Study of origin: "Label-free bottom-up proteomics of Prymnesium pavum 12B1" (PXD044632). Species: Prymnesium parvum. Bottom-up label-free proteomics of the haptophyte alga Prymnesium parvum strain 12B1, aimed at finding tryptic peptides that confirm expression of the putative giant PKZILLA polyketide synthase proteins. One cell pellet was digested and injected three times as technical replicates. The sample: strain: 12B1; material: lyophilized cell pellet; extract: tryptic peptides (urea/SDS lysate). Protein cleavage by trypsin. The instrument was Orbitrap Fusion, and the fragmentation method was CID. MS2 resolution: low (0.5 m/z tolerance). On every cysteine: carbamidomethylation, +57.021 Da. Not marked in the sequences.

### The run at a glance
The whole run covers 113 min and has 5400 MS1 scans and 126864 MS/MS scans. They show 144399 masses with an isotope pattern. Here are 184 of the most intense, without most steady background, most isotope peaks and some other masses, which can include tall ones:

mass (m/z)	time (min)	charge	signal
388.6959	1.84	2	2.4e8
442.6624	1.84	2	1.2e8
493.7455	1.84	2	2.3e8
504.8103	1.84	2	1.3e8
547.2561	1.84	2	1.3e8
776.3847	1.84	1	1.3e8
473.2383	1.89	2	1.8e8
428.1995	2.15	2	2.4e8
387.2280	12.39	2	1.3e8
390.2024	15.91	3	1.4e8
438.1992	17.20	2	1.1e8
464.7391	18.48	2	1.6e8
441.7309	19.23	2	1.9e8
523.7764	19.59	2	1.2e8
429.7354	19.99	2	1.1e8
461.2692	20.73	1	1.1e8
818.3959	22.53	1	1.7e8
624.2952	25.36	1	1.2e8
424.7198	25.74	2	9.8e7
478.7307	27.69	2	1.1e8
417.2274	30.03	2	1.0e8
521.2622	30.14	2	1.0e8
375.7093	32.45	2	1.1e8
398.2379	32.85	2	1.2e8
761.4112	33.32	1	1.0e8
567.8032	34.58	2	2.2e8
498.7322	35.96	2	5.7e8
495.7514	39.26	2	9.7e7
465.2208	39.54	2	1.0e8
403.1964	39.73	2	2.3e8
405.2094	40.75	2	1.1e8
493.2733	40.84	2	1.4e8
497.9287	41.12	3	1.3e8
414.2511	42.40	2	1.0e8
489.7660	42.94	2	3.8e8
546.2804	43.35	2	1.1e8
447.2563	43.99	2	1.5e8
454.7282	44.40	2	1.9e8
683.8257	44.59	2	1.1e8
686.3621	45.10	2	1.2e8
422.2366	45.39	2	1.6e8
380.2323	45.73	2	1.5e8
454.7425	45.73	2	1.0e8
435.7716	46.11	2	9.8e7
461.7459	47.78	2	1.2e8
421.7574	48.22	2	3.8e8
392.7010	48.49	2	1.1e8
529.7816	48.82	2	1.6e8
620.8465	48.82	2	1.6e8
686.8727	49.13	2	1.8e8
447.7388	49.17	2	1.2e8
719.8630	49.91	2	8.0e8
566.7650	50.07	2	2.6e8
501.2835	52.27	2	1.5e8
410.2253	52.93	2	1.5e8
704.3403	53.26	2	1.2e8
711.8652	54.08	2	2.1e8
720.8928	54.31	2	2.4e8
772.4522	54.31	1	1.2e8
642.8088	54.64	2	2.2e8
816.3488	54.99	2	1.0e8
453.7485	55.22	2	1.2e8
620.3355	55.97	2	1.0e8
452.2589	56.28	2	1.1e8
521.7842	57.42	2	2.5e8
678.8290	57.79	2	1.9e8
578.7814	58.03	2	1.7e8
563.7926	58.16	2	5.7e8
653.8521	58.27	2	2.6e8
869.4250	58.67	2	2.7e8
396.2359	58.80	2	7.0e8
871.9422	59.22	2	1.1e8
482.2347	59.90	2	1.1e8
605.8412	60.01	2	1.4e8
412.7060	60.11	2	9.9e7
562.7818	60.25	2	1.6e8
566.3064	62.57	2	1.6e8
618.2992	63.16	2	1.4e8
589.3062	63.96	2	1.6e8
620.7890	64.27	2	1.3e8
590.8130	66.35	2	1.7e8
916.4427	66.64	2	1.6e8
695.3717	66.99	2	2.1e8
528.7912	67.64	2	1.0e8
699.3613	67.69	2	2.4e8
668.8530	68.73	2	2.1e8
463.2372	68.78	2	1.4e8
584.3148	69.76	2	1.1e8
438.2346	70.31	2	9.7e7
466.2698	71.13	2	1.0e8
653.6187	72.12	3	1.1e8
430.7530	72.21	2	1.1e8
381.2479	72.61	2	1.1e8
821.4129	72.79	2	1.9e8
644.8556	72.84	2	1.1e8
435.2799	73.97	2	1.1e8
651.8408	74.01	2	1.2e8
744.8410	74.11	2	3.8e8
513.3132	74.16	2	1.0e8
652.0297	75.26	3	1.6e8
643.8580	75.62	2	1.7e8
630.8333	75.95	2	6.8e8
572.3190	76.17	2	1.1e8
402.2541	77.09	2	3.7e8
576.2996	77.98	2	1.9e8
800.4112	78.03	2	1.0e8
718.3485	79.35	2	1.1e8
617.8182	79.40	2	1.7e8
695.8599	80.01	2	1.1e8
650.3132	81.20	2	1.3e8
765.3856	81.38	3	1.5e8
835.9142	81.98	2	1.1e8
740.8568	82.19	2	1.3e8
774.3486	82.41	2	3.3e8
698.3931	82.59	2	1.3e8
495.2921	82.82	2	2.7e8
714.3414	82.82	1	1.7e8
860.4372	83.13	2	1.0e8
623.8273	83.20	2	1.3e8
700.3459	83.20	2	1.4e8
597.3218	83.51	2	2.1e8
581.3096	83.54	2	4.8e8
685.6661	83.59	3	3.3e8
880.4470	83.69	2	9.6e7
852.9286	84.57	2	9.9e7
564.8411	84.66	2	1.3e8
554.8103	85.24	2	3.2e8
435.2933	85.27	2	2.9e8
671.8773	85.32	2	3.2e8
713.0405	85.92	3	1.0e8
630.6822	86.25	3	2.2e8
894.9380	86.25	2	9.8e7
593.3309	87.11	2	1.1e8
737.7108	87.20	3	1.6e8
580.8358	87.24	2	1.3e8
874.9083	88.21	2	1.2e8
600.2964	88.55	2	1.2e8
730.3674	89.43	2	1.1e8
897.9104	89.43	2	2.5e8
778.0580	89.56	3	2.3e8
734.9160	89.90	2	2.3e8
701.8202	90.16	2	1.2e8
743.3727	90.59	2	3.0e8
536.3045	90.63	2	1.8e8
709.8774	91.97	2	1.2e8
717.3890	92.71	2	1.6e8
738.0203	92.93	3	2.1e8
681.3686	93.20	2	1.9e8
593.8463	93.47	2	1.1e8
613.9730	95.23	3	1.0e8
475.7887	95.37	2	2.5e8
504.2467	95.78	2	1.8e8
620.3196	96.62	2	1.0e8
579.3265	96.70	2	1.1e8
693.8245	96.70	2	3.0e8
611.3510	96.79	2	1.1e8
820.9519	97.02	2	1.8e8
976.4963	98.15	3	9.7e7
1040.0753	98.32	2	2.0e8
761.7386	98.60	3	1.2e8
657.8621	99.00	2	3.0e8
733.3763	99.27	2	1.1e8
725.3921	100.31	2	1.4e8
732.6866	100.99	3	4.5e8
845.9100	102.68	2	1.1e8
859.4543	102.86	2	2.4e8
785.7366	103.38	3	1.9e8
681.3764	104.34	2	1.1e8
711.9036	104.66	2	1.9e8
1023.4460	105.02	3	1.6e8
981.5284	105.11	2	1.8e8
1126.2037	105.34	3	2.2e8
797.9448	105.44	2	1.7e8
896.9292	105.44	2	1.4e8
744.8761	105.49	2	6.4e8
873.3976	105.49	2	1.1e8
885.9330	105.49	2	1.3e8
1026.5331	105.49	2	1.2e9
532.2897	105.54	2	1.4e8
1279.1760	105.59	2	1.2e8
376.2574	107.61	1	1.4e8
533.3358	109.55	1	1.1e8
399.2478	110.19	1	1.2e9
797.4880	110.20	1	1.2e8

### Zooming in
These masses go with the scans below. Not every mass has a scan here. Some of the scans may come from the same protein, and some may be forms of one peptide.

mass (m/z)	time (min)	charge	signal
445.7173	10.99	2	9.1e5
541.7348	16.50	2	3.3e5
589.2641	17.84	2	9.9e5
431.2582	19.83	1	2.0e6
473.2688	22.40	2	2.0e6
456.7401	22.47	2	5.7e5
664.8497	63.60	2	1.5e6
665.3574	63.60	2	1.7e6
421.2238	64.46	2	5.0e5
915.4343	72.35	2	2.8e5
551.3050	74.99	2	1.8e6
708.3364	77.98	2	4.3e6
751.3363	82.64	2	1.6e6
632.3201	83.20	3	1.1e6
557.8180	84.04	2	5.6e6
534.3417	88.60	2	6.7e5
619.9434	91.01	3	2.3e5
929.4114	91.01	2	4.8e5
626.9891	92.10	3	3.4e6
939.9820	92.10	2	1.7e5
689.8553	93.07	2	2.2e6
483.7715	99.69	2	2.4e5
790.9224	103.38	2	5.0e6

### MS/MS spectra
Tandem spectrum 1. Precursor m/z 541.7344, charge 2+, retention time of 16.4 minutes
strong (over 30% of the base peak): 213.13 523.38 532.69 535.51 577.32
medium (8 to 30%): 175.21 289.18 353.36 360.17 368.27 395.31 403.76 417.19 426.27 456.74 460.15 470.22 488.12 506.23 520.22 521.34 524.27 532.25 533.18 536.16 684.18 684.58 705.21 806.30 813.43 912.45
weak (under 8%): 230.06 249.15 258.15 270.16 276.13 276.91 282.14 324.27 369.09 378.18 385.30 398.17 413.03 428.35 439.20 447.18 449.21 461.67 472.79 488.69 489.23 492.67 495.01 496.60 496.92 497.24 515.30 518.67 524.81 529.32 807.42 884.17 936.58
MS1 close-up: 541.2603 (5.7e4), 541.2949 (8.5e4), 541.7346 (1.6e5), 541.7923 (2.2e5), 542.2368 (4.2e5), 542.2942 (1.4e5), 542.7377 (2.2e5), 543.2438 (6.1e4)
Fragment ions:
175.21: y1
289.18: y2
417.19: y3
577.32: y4
705.21: y5
353.36: y5²⁺
806.30: y6
403.76: y6²⁺
378.18: b3
506.23: b4
360.17: b3-H2O
249.15: a2
532.69: parent-H2O²⁺
Plausible peptides: {"EFTQCQNR": "near certain"}
Source protein: Uncharacterized protein (AB1Y20_007387, A0AB34IX15)

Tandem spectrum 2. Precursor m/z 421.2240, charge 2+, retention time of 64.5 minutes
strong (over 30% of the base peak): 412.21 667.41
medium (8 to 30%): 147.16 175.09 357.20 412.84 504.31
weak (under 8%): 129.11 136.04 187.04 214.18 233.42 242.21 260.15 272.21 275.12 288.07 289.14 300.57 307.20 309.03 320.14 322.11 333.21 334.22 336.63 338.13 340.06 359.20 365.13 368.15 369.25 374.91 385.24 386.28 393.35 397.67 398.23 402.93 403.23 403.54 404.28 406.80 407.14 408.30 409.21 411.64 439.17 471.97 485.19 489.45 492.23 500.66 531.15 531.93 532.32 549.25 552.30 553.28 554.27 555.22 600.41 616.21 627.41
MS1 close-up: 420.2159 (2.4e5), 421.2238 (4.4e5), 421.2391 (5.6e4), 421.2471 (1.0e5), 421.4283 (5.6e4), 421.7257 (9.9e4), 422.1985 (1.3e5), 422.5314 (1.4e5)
Fragment ions:
260.15: y2
357.20: y3
504.31: y4
667.41: y5
175.09: b2
485.19: b4
129.11: y1-H2O
320.14: b3-H2O
147.16: y1 or a2
412.21: parent-H2O²⁺
136.04: imm(Y)
Plausible peptides: {"SSYFPLK": "near certain"}
Source protein: DNA damage-binding protein 1 (AB1Y20_023502, A0AB34JEM3)

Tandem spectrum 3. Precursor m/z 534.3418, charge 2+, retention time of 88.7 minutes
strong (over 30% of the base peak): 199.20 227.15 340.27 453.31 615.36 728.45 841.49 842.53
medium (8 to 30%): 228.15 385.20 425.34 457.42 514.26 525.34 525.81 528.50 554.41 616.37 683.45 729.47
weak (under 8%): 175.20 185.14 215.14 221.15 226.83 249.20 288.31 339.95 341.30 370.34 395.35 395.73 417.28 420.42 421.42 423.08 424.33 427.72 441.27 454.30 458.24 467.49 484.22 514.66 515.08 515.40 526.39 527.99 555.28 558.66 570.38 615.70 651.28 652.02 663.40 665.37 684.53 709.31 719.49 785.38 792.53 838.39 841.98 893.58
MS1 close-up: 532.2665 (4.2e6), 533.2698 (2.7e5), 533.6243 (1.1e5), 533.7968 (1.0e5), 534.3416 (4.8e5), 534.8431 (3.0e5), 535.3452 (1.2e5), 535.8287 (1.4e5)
Fragment ions:
175.20: y1
288.31: y2
385.20: y3
514.26: y4
615.36: y5
728.45: y6
841.49: y7
227.15: b2
340.27: b3
453.31: b4
554.41: b5
683.45: b6
893.58: b8
665.37: b6-H2O
199.20: a2
425.34: a4
525.34: parent-H2O²⁺
454.30: b4 isotope
684.53: b6 isotope
729.47: y6 isotope
Plausible peptides: {"IILLTEPLR": "near certain"}
Source protein: V-SNARE coiled-coil homology domain-containing protein (AB1Y20_015603, A0AB34K0P1)

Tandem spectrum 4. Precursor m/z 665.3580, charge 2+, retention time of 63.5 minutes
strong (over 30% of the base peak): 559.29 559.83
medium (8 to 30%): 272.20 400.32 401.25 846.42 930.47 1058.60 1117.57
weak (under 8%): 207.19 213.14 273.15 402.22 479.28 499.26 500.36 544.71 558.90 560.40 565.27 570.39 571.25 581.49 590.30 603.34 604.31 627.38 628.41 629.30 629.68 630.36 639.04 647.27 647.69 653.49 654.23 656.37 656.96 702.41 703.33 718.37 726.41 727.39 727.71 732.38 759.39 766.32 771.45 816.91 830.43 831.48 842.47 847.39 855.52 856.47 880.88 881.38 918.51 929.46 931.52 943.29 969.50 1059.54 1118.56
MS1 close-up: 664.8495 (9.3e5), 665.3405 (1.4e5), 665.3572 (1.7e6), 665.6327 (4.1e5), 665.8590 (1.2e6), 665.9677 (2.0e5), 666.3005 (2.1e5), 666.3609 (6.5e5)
Fragment ions:
272.20: y2
559.29: y5
1117.57: y10
213.14: b2
1058.60: b10
656.37: parent-H2O²⁺
1059.54: b10 isotope
1118.56: y10 isotope
Plausible peptides: {"IVPGQYIATDPR": "very likely"}
Source protein: DNA damage-binding protein 1 (AB1Y20_023502, A0AB34JEM3)

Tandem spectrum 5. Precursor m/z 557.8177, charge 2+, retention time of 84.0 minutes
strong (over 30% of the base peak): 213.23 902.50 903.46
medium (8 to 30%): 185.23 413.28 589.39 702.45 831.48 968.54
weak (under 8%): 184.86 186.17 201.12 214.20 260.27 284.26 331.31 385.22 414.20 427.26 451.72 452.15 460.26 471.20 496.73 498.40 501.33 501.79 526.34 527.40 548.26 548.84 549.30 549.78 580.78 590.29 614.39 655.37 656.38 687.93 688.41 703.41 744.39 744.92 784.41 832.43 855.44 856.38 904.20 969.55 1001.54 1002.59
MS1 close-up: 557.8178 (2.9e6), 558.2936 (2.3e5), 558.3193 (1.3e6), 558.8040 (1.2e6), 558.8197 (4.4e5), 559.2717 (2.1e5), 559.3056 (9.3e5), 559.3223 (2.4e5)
Fragment ions:
260.27: y2
460.26: y4
589.39: y5
702.45: y6
831.48: y7
902.50: y8
451.72: y8²⁺
1001.54: y9
213.23: b2
284.26: b3
413.28: b4
526.34: b5
655.37: b6
784.41: b7
855.44: b8
968.54: b9
185.23: a2
548.84: parent-H2O²⁺
414.20: b4 isotope
527.40: b5 isotope
590.29: y5 isotope
656.38: b6 isotope
703.41: y6 isotope
832.43: y7 isotope
856.38: b8 isotope
903.46: y8 isotope
969.55: b9 isotope
1002.59: y9 isotope
Plausible peptides: {"IVAEIEEALK": "near certain"}
Source protein: RRM domain-containing protein (AB1Y20_019138, A0AB34JTH0)

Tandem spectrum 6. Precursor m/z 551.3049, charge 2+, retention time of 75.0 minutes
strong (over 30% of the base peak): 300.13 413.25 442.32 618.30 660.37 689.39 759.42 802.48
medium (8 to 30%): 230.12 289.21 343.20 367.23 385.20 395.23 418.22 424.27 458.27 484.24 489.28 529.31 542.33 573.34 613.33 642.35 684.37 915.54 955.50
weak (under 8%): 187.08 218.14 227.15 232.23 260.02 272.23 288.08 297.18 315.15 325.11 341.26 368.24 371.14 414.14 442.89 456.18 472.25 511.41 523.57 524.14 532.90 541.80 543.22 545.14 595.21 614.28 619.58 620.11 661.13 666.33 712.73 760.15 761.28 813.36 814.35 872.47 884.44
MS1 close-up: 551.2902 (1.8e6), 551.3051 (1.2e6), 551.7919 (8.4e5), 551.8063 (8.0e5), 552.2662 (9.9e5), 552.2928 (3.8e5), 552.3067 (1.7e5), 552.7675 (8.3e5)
Fragment ions:
232.23: y2
573.34: y5
660.37: y6
759.42: y7
872.47: y8
472.25: y9²⁺
230.12: b3
343.20: b4
529.31: b6
325.11: b4-H2O
315.15: a4
424.27: b5-H2O or y4-H2O
442.32: y4 or b5
642.35: b7-H2O or y6-H2O
542.33: parent-H2O²⁺
Plausible peptides: {"SAALVSMPLGR": "near certain"}
Source protein: DNA damage-binding protein 1 (AB1Y20_023502, A0AB34JEM3)

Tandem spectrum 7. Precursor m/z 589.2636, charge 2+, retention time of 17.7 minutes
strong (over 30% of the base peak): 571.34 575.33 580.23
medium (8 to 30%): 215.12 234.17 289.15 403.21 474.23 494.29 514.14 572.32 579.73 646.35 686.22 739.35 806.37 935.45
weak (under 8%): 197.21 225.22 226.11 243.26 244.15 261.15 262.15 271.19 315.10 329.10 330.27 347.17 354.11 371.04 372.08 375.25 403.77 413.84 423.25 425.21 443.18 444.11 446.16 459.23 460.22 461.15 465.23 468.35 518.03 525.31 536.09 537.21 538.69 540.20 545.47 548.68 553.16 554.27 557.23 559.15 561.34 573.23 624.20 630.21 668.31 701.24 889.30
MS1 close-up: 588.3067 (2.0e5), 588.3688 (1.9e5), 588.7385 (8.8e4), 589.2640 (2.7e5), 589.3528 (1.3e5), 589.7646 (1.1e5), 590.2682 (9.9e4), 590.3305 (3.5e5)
Fragment ions:
289.15: y2
403.21: y3
474.23: y4
575.33: y5
646.35: y6
806.37: y7
935.45: y8
243.26: b2
889.30: b8
271.19: y2-H2O
557.23: y5-H2O
225.22: b2-H2O
354.11: b3-H2O
514.14: b4-H2O
686.22: b6-H2O
215.12: a2
580.23: parent-H2O²⁺
Plausible peptides: {"EIECATANNR": "near certain"}
Source protein: DNA damage-binding protein 1 (AB1Y20_023502, A0AB34JEM3)

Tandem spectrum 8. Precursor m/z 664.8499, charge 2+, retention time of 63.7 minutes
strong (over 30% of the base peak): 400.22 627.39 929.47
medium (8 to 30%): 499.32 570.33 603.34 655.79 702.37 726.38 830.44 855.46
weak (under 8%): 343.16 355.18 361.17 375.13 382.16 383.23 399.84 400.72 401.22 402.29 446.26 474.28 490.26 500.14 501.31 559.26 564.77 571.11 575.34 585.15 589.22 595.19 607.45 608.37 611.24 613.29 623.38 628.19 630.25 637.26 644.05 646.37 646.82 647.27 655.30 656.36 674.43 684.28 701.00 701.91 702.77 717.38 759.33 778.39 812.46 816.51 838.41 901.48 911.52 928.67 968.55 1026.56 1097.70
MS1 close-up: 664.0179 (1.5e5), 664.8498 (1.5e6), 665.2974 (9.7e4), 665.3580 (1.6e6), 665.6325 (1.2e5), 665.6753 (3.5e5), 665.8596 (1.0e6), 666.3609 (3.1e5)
Fragment ions:
400.22: y4
499.32: y5
570.33: y6
627.39: y7
726.38: y8
855.46: y9
968.55: y10
564.77: y11²⁺
608.37: y12²⁺
361.17: b3
474.28: b4
603.34: b5
702.37: b6
759.33: b7
830.44: b8
929.47: b9
1026.56: b10
382.16: y4-H2O
383.23: y4-NH3
838.41: y9-NH3
343.16: b3-H2O
684.28: b6-H2O
812.46: b8-H2O
911.52: b9-H2O
446.26: a4
575.34: a5
901.48: a9
655.79: parent-H2O²⁺
500.14: y5 isotope
628.19: y7 isotope
Plausible peptides: {"ISCIEVGAVPAGR": "near certain"}
Source protein: DNA damage-binding protein 1 (AB1Y20_023502, A0AB34JEM3)

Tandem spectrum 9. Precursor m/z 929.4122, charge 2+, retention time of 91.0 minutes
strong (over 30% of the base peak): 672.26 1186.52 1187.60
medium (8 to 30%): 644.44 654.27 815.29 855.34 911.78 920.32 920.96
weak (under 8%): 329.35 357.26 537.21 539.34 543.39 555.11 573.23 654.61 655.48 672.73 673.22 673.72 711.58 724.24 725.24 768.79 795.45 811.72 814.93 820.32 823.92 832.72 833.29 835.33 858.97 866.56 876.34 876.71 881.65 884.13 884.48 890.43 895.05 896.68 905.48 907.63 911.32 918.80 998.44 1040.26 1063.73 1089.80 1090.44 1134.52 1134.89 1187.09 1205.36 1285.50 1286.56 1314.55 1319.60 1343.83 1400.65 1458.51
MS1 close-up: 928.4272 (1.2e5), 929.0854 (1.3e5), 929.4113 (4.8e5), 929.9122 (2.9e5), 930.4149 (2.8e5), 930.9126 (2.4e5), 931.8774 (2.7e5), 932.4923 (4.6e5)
Fragment ions:
539.34: y4
724.24: y6
855.34: y7
1186.52: y10
1285.50: y11
1400.65: y12
815.29: y14²⁺
573.23: b5
672.26: b6
1134.52: b10
1319.60: b12
654.27: b6-H2O
644.44: a6
920.32: parent-H2O²⁺
1286.56: y11 isotope
Plausible peptides: {"TQVEDVPYAMANFCGR": "near certain"}
Source protein: DNA damage-binding protein 1 (AB1Y20_023502, A0AB34JEM3)

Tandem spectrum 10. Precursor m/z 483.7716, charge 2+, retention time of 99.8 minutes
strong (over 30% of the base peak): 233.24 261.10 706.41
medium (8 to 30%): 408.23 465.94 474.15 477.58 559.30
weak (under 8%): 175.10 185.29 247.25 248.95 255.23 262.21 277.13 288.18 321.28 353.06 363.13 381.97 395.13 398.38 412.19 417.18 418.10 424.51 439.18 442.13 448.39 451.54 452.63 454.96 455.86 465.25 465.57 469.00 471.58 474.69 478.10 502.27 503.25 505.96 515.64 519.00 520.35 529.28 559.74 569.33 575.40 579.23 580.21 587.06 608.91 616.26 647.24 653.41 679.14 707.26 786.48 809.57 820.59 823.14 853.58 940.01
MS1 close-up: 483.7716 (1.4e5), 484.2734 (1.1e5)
Fragment ions:
175.10: y1
288.18: y2
502.27: y4
559.30: y5
706.41: y6
261.10: b2
408.23: b3
465.25: b4
580.21: b5
233.24: a2
707.26: y6 isotope
Plausible peptides: {"LFFGDVLR": "near certain"}
Source protein: Non-specific serine/threonine protein kinase (AB1Y20_009107, A0AB34K2W4)

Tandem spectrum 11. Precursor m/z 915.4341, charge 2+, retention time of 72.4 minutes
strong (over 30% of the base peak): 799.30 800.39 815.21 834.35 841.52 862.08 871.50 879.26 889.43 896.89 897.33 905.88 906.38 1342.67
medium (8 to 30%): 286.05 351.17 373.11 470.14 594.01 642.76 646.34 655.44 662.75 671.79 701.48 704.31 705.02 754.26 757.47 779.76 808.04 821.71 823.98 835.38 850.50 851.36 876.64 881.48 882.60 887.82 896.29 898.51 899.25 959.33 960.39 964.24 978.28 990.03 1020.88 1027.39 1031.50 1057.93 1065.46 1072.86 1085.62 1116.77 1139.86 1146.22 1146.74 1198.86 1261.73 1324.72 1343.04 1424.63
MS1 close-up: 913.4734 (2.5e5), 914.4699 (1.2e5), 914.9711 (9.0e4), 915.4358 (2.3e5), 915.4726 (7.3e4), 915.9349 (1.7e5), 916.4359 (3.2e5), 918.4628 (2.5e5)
Fragment ions:
373.11: y3
800.39: y8
1031.50: y10
1342.67: y13
671.79: y13²⁺
815.21: y16²⁺
799.30: b8
470.14: b5-H2O
906.38: parent-H2O²⁺
Plausible peptides: {"EATGEPVDACEAGGLVVR": "near certain"}
Source protein: Fe2OG dioxygenase domain-containing protein (AB1Y20_001753, A0AB34KE56)

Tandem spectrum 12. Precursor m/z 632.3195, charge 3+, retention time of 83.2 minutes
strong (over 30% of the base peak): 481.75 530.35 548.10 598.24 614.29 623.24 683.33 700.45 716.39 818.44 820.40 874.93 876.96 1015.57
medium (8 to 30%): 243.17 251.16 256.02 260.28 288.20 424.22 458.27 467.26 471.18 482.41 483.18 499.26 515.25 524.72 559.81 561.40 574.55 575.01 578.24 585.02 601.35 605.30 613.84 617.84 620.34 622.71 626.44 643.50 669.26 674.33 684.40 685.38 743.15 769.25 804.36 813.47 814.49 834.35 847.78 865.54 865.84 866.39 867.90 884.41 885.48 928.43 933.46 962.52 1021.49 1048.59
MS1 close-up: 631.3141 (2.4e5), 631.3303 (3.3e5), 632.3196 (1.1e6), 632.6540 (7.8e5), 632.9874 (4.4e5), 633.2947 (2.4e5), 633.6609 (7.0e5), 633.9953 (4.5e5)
Fragment ions:
260.28: y2
530.35: y5
643.50: y6
700.45: y7
424.22: y8²⁺
962.52: y9
481.75: y9²⁺
559.81: y11²⁺
820.40: y15²⁺
876.96: y16²⁺
499.26: b5
834.35: b8
933.46: b9
467.26: b9²⁺
1048.59: b10
524.72: b10²⁺
598.24: b11²⁺
683.33: b13²⁺
818.44: b16²⁺
874.93: b17²⁺
243.17: y2-NH3
458.27: b9-H2O²⁺
674.33: b13-H2O²⁺
Plausible peptides: {"AAIDKYDGVDM(ox)GLGNVLK": "near certain"}
Source protein: RRM domain-containing protein (AB1Y20_019138, A0AB34JTH0)

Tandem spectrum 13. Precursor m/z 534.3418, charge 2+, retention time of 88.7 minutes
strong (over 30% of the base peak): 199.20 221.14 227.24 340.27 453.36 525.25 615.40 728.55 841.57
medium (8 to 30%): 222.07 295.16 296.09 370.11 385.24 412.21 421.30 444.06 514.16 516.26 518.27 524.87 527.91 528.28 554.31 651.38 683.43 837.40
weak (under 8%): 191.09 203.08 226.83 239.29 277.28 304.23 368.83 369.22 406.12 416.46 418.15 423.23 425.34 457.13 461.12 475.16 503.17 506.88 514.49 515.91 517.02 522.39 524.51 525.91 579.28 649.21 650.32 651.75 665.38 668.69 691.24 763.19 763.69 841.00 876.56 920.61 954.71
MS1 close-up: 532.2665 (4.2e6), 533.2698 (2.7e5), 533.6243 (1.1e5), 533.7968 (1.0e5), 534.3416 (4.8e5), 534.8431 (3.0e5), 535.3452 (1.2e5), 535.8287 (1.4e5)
Same precursor as scan 3 and at about the same time. Shared peaks include that scan's b3, b4, b5, b6, y3, y5, y6 and y7.
Fragment ions:
385.24: y3
615.40: y5
728.55: y6
841.57: y7
421.30: y7²⁺
954.71: y8
227.24: b2
340.27: b3
453.36: b4
554.31: b5
683.43: b6
665.38: b6-H2O
199.20: a2
425.34: a4
525.25: parent-H2O²⁺
Plausible peptides: {"IILLTEPLR": "near certain"}
Source protein: V-SNARE coiled-coil homology domain-containing protein (AB1Y20_015603, A0AB34K0P1)

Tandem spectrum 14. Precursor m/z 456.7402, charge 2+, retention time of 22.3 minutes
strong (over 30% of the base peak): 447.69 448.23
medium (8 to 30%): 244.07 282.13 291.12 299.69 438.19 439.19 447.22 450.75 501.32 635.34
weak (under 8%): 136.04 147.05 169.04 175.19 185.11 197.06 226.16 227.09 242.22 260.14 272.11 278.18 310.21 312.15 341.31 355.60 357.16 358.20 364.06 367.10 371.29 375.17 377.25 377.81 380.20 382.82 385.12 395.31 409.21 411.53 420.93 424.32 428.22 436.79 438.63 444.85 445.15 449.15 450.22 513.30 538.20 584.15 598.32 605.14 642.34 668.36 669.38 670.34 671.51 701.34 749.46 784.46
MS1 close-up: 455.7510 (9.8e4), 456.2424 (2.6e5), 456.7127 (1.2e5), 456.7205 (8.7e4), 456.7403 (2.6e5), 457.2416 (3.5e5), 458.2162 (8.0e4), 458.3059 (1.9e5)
Fragment ions:
147.05: y1
291.12: y3
501.32: y5
598.32: y6
299.69: y6²⁺
669.38: y7
784.46: y8
244.07: b2
226.16: b2-H2O
227.09: b2-NH3
447.69: parent-H2O²⁺
Plausible peptides: {"QDAPPLSGK": "near certain"}
Source protein: DNA damage-binding protein 1 (AB1Y20_023502, A0AB34JEM3)

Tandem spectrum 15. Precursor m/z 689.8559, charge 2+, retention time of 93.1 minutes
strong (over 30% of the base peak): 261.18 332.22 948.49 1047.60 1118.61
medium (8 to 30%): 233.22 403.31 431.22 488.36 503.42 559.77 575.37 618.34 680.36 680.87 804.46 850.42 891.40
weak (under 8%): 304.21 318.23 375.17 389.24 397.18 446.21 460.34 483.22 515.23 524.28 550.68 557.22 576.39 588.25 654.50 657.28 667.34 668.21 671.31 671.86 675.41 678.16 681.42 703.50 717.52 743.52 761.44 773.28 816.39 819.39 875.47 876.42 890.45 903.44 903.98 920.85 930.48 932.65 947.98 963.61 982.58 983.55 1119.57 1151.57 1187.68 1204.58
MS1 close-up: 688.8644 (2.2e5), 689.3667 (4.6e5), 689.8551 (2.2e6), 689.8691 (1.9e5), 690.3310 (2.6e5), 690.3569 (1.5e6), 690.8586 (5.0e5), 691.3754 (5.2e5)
Fragment ions:
389.24: y3
503.42: y4
618.34: y5
804.46: y6
891.40: y7
446.21: y7²⁺
948.49: y8
1047.60: y9
524.28: y9²⁺
1118.61: y10
559.77: y10²⁺
261.18: b2
332.22: b3
431.22: b4
488.36: b5
575.37: b6
761.44: b7
876.42: b8
1204.58: b11
930.48: y8-H2O
1187.68: b11-NH3
233.22: a2
304.21: a3
403.31: a4
460.34: a5
680.87: parent-H2O²⁺
576.39: b6 isotope
1119.57: y10 isotope
Plausible peptides: {"FLAVGSWDNTIR": "near certain"}
Source protein: DNA damage-binding protein 1 (AB1Y20_023502, A0AB34JEM3)

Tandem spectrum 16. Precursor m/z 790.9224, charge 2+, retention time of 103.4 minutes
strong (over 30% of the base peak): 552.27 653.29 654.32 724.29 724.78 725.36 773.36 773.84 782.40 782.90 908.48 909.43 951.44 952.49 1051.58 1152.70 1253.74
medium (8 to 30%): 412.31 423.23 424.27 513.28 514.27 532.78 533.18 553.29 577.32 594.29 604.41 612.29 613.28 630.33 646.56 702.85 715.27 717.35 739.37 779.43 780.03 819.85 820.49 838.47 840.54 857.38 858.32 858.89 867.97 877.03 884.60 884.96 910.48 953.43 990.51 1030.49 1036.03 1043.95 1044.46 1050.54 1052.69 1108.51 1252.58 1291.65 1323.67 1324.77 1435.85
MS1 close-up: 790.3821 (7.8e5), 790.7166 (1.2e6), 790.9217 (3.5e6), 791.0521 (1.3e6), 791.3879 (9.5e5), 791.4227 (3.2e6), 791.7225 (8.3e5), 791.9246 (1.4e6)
Fragment ions:
423.23: y3
552.27: y4
653.29: y5
724.29: y6
951.44: y8
1050.54: y9
1252.58: y11
1323.67: y12
630.33: b7
857.38: b9
513.28: b6-H2O
612.29: b7-H2O
782.90: parent-NH3²⁺
Plausible peptides: {"SGIATTVNLATEYLK": "near certain"}
Source protein: RRM domain-containing protein (AB1Y20_019138, A0AB34JTH0)

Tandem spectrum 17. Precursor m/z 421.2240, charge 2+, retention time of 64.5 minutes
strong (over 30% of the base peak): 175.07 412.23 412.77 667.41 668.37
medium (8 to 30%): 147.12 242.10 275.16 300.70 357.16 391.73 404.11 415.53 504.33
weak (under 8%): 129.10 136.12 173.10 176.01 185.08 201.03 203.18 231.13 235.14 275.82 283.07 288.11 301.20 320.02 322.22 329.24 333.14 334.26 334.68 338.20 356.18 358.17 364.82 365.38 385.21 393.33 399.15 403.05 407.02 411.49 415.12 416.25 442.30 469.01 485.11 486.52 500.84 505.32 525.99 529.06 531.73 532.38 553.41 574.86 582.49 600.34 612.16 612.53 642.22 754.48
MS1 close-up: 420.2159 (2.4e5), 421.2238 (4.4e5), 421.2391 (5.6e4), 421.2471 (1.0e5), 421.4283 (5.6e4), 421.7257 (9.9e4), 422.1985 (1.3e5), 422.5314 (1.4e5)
The same precursor as scan 2 and at about the same time. Recurring here: that scan's b2, b4, y3, y4 and y5.
Fragment ions:
357.16: y3
504.33: y4
667.41: y5
754.48: y6
175.07: b2
338.20: b3
485.11: b4
129.10: y1-H2O
242.10: y2-H2O
147.12: y1 or a2
412.23: parent-H2O²⁺
136.12: imm(Y)
358.17: y3 isotope
505.32: y4 isotope
Plausible peptides: {"SSYFPLK": "near certain"}
Source protein: DNA damage-binding protein 1 (AB1Y20_023502, A0AB34JEM3)

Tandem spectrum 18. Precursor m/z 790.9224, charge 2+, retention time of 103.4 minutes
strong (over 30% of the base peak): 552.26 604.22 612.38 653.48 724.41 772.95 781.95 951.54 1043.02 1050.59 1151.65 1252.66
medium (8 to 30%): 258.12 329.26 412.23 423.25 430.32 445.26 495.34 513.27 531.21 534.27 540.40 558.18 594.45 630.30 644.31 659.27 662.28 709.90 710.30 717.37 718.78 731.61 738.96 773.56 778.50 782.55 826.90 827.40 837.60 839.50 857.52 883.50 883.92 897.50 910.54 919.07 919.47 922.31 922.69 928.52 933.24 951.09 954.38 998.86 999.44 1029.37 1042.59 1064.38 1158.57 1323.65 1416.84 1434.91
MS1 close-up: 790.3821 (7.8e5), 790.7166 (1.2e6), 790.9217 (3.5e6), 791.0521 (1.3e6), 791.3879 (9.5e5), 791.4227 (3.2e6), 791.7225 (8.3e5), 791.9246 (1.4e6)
Same precursor as scan 16 and at about the same time. The peaks in common include scan 16's y3, y4, y5, y6, y8, y9, y11 and y12.
Fragment ions:
423.25: y3
552.26: y4
653.48: y5
724.41: y6
837.60: y7
951.54: y8
1050.59: y9
1151.65: y10
1252.66: y11
1323.65: y12
662.28: y12²⁺
258.12: b3
329.26: b4
430.32: b5
531.21: b6
630.30: b7
857.52: b9
928.52: b10
1158.57: b12
534.27: y4-H2O
412.23: b5-H2O
513.27: b6-H2O
612.38: b7-H2O
839.50: b9-H2O
910.54: b10-H2O
781.95: parent-H2O²⁺
Plausible peptides: {"SGIATTVNLATEYLK": "near certain"}
Source protein: RRM domain-containing protein (AB1Y20_019138, A0AB34JTH0)

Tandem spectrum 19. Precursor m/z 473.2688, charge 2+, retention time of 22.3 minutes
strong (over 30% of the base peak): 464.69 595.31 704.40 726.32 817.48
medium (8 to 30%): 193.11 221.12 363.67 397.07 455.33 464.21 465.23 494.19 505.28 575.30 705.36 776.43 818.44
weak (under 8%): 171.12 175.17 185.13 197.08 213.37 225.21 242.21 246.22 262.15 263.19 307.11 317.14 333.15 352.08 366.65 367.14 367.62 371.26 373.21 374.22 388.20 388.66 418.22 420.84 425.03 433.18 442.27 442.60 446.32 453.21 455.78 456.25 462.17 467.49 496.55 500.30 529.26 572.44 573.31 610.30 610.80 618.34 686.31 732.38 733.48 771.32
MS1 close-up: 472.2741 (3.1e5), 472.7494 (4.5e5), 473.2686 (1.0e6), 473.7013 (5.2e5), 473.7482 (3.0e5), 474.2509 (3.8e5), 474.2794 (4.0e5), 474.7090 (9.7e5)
Fragment ions:
175.17: y1
262.15: y2
333.15: y3
446.32: y4
575.30: y5
704.40: y6
817.48: y7
242.21: b2
371.26: b3
500.30: b4
225.21: b2-NH3
595.31: b5-H2O
464.69: parent-H2O²⁺
705.36: y6 isotope
818.44: y7 isotope
Plausible peptides: {"KLEELASR": "near certain"}
Source protein: DNA damage-binding protein 1 (AB1Y20_023502, A0AB34JEM3)

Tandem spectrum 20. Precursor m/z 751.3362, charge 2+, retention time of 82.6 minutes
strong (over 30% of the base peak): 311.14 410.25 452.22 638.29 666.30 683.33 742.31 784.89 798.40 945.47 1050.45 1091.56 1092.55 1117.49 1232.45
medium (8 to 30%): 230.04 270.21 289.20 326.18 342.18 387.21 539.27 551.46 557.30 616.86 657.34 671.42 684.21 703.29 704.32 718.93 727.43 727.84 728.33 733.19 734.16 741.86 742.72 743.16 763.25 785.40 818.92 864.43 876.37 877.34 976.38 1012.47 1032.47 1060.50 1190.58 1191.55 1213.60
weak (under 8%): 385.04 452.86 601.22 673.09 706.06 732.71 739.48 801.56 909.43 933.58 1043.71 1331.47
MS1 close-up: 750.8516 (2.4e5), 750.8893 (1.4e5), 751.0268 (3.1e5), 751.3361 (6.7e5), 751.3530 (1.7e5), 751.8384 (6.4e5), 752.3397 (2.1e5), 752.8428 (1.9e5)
Fragment ions:
289.20: y2
452.22: y3
638.29: y5
798.40: y6
945.47: y7
1060.50: y8
1117.49: y9
1232.45: y10
616.86: y10²⁺
1331.47: y11
666.30: y11²⁺
270.21: b3
385.04: b4
557.30: b6
704.32: b7
864.43: b8
1050.45: b10
1213.60: b11
657.34: y11-H2O²⁺
539.27: b6-H2O
933.58: b9-H2O
1032.47: b10-H2O
742.31: parent-H2O²⁺
Plausible peptides: {"GIVDGDFCSVYNR": "near certain"}
Source protein: DNA damage-binding protein 1 (AB1Y20_023502, A0AB34JEM3)

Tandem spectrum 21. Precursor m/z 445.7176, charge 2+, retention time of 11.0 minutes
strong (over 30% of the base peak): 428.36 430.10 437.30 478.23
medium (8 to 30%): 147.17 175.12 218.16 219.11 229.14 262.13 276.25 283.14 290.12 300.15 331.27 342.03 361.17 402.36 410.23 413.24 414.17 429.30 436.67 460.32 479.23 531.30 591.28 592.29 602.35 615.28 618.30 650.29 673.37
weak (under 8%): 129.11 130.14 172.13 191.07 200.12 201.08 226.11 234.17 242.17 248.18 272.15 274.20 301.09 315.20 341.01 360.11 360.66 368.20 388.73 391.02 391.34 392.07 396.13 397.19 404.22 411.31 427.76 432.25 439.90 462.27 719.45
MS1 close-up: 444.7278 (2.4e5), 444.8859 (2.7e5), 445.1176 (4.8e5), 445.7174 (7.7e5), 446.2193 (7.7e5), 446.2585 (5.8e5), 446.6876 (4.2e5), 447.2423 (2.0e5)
Fragment ions:
175.12: y1
276.25: y2
391.34: y3
478.23: y4
591.28: y5
719.45: y6
388.73: y7²⁺
172.13: b2
300.15: b3
413.24: b4
615.28: b6
283.14: b3-NH3
396.13: b4-NH3
272.15: a3
436.67: parent-H2O²⁺
479.23: y4 isotope
592.29: y5 isotope
Plausible peptides: {"NGQLSDTR": "near certain"}
Source protein: DNA damage-binding protein 1 (AB1Y20_023502, A0AB34JEM3)

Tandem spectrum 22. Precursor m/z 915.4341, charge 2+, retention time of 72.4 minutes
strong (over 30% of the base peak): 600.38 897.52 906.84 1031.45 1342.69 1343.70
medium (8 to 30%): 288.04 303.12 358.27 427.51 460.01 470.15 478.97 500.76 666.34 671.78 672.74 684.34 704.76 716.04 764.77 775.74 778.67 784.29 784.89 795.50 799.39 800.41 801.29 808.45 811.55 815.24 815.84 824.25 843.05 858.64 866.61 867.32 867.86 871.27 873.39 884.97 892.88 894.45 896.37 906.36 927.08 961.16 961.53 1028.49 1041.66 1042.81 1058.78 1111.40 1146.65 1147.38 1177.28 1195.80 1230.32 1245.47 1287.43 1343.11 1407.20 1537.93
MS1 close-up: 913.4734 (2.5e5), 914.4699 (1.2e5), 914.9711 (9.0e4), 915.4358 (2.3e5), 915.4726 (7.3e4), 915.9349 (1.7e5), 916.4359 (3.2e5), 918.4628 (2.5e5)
Same precursor as scan 11 and at about the same time. Recurring here: that scan's b8, y10 and y13.
Fragment ions:
600.38: y6
1031.45: y10
1146.65: y11
1245.47: y12
1342.69: y13
684.34: b7
799.39: b8
1230.32: b12
1287.43: b13
470.15: b5-H2O
666.34: b7-H2O
906.84: parent-H2O²⁺
Plausible peptides: {"EATGEPVDACEAGGLVVR": "near certain"}
Source protein: Fe2OG dioxygenase domain-containing protein (AB1Y20_001753, A0AB34KE56)

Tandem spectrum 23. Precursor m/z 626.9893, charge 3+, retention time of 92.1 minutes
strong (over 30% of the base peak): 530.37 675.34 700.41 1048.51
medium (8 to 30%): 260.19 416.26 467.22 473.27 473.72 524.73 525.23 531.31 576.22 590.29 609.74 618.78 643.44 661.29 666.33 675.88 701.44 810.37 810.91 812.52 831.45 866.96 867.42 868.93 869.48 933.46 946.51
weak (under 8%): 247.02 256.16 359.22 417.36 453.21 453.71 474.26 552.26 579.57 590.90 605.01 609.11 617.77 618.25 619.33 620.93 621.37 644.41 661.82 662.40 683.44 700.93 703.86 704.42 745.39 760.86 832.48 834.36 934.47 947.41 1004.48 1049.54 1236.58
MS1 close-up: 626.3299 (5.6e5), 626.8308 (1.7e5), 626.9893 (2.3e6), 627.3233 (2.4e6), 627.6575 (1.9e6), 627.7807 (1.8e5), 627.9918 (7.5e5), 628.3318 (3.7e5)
Compared with scan 12, this peptide measures about 15.99 Da lighter. Recurring here: that scan's b9, b9²⁺, b10, b10²⁺, y2, y5, y6 and y7. Shifted by that mass, divided by the ion's charge: that scan's b11²⁺ to 590.29, b13²⁺ to 675.34, b16²⁺ to 810.37, b17²⁺ to 866.96, y8²⁺ to 416.26.
Fragment ions:
260.19: y2
359.22: y3
473.27: y4
530.37: y5
643.44: y6
700.41: y7
831.45: y8
416.26: y8²⁺
946.51: y9
473.72: y9²⁺
812.52: y15²⁺
868.93: y16²⁺
256.16: b3
662.40: b6
834.36: b8
933.46: b9
467.22: b9²⁺
1048.51: b10
524.73: b10²⁺
590.29: b11²⁺
1236.58: b12
618.78: b12²⁺
675.34: b13²⁺
703.86: b14²⁺
760.86: b15²⁺
810.37: b16²⁺
866.96: b17²⁺
683.44: y7-NH3
666.33: b13-H2O²⁺
609.74: b12-H2O²⁺ or y12²⁺
531.31: y5 isotope
832.48: y8 isotope
934.47: b9 isotope
947.41: y9 isotope
1049.54: b10 isotope
Plausible peptides: {"AAIDKYDGVDMGLGNVLK": "near certain"}
Source protein: RRM domain-containing protein (AB1Y20_019138, A0AB34JTH0)

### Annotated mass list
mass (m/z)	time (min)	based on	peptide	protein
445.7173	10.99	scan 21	NGQLSDTR	DNA damage-binding protein 1 (A0AB34JEM3)
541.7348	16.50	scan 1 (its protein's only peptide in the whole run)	EFTQCQNR	Uncharacterized protein (A0AB34IX15) (rests on one peptide)
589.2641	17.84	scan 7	EIECATANNR	DNA damage-binding protein 1 (A0AB34JEM3)
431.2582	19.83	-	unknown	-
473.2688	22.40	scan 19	KLEELASR	DNA damage-binding protein 1 (A0AB34JEM3)
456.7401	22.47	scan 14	QDAPPLSGK	DNA damage-binding protein 1 (A0AB34JEM3)
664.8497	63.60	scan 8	ISCIEVGAVPAGR	DNA damage-binding protein 1 (A0AB34JEM3)
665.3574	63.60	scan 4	IVPGQYIATDPR	DNA damage-binding protein 1 (A0AB34JEM3)
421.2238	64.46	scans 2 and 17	SSYFPLK	DNA damage-binding protein 1 (A0AB34JEM3)
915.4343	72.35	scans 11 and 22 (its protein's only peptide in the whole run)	EATGEPVDACEAGGLVVR	Fe2OG dioxygenase domain-containing protein (A0AB34KE56) (rests on one peptide)
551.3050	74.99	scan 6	SAALVSMPLGR	DNA damage-binding protein 1 (A0AB34JEM3)
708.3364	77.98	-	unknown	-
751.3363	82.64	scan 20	GIVDGDFCSVYNR	DNA damage-binding protein 1 (A0AB34JEM3)
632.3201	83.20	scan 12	AAIDKYDGVDM(ox)GLGNVLK	RRM domain-containing protein (A0AB34JTH0)
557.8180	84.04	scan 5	IVAEIEEALK	RRM domain-containing protein (A0AB34JTH0)
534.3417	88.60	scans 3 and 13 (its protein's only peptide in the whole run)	IILLTEPLR	V-SNARE coiled-coil homology domain-containing protein (A0AB34K0P1) (rests on one peptide)
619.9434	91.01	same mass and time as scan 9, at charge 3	TQVEDVPYAMANFCGR	DNA damage-binding protein 1 (A0AB34JEM3)
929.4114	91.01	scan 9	TQVEDVPYAMANFCGR	DNA damage-binding protein 1 (A0AB34JEM3)
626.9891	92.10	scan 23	AAIDKYDGVDMGLGNVLK	RRM domain-containing protein (A0AB34JTH0)
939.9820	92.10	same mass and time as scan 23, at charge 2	AAIDKYDGVDMGLGNVLK	RRM domain-containing protein (A0AB34JTH0)
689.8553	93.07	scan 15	FLAVGSWDNTIR	DNA damage-binding protein 1 (A0AB34JEM3)
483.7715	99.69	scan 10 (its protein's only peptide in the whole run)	LFFGDVLR	Non-specific serine/threonine protein kinase (A0AB34K2W4) (rests on one peptide)
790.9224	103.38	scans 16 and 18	SGIATTVNLATEYLK	RRM domain-containing protein (A0AB34JTH0)

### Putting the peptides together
- Scans 2, 4, 6, 7, 8, 9, 14, 15, 17, 19, 20 and 21: 11 peptides of DNA damage-binding protein 1 (AB1Y20_023502, A0AB34JEM3). These scans cover residues 114-125, 540-549, 584-596, 601-612, 636-646, 673-680, 928-943, 1136-1144, 1151-1170 and 1193-1200 of its 1202 residues.
- Scans 5, 12, 16, 18 and 23: 3 peptides of RRM domain-containing protein (AB1Y20_019138, A0AB34JTH0). These scans cover residues 146-160, 178-187 and 251-268 of its 272 residues.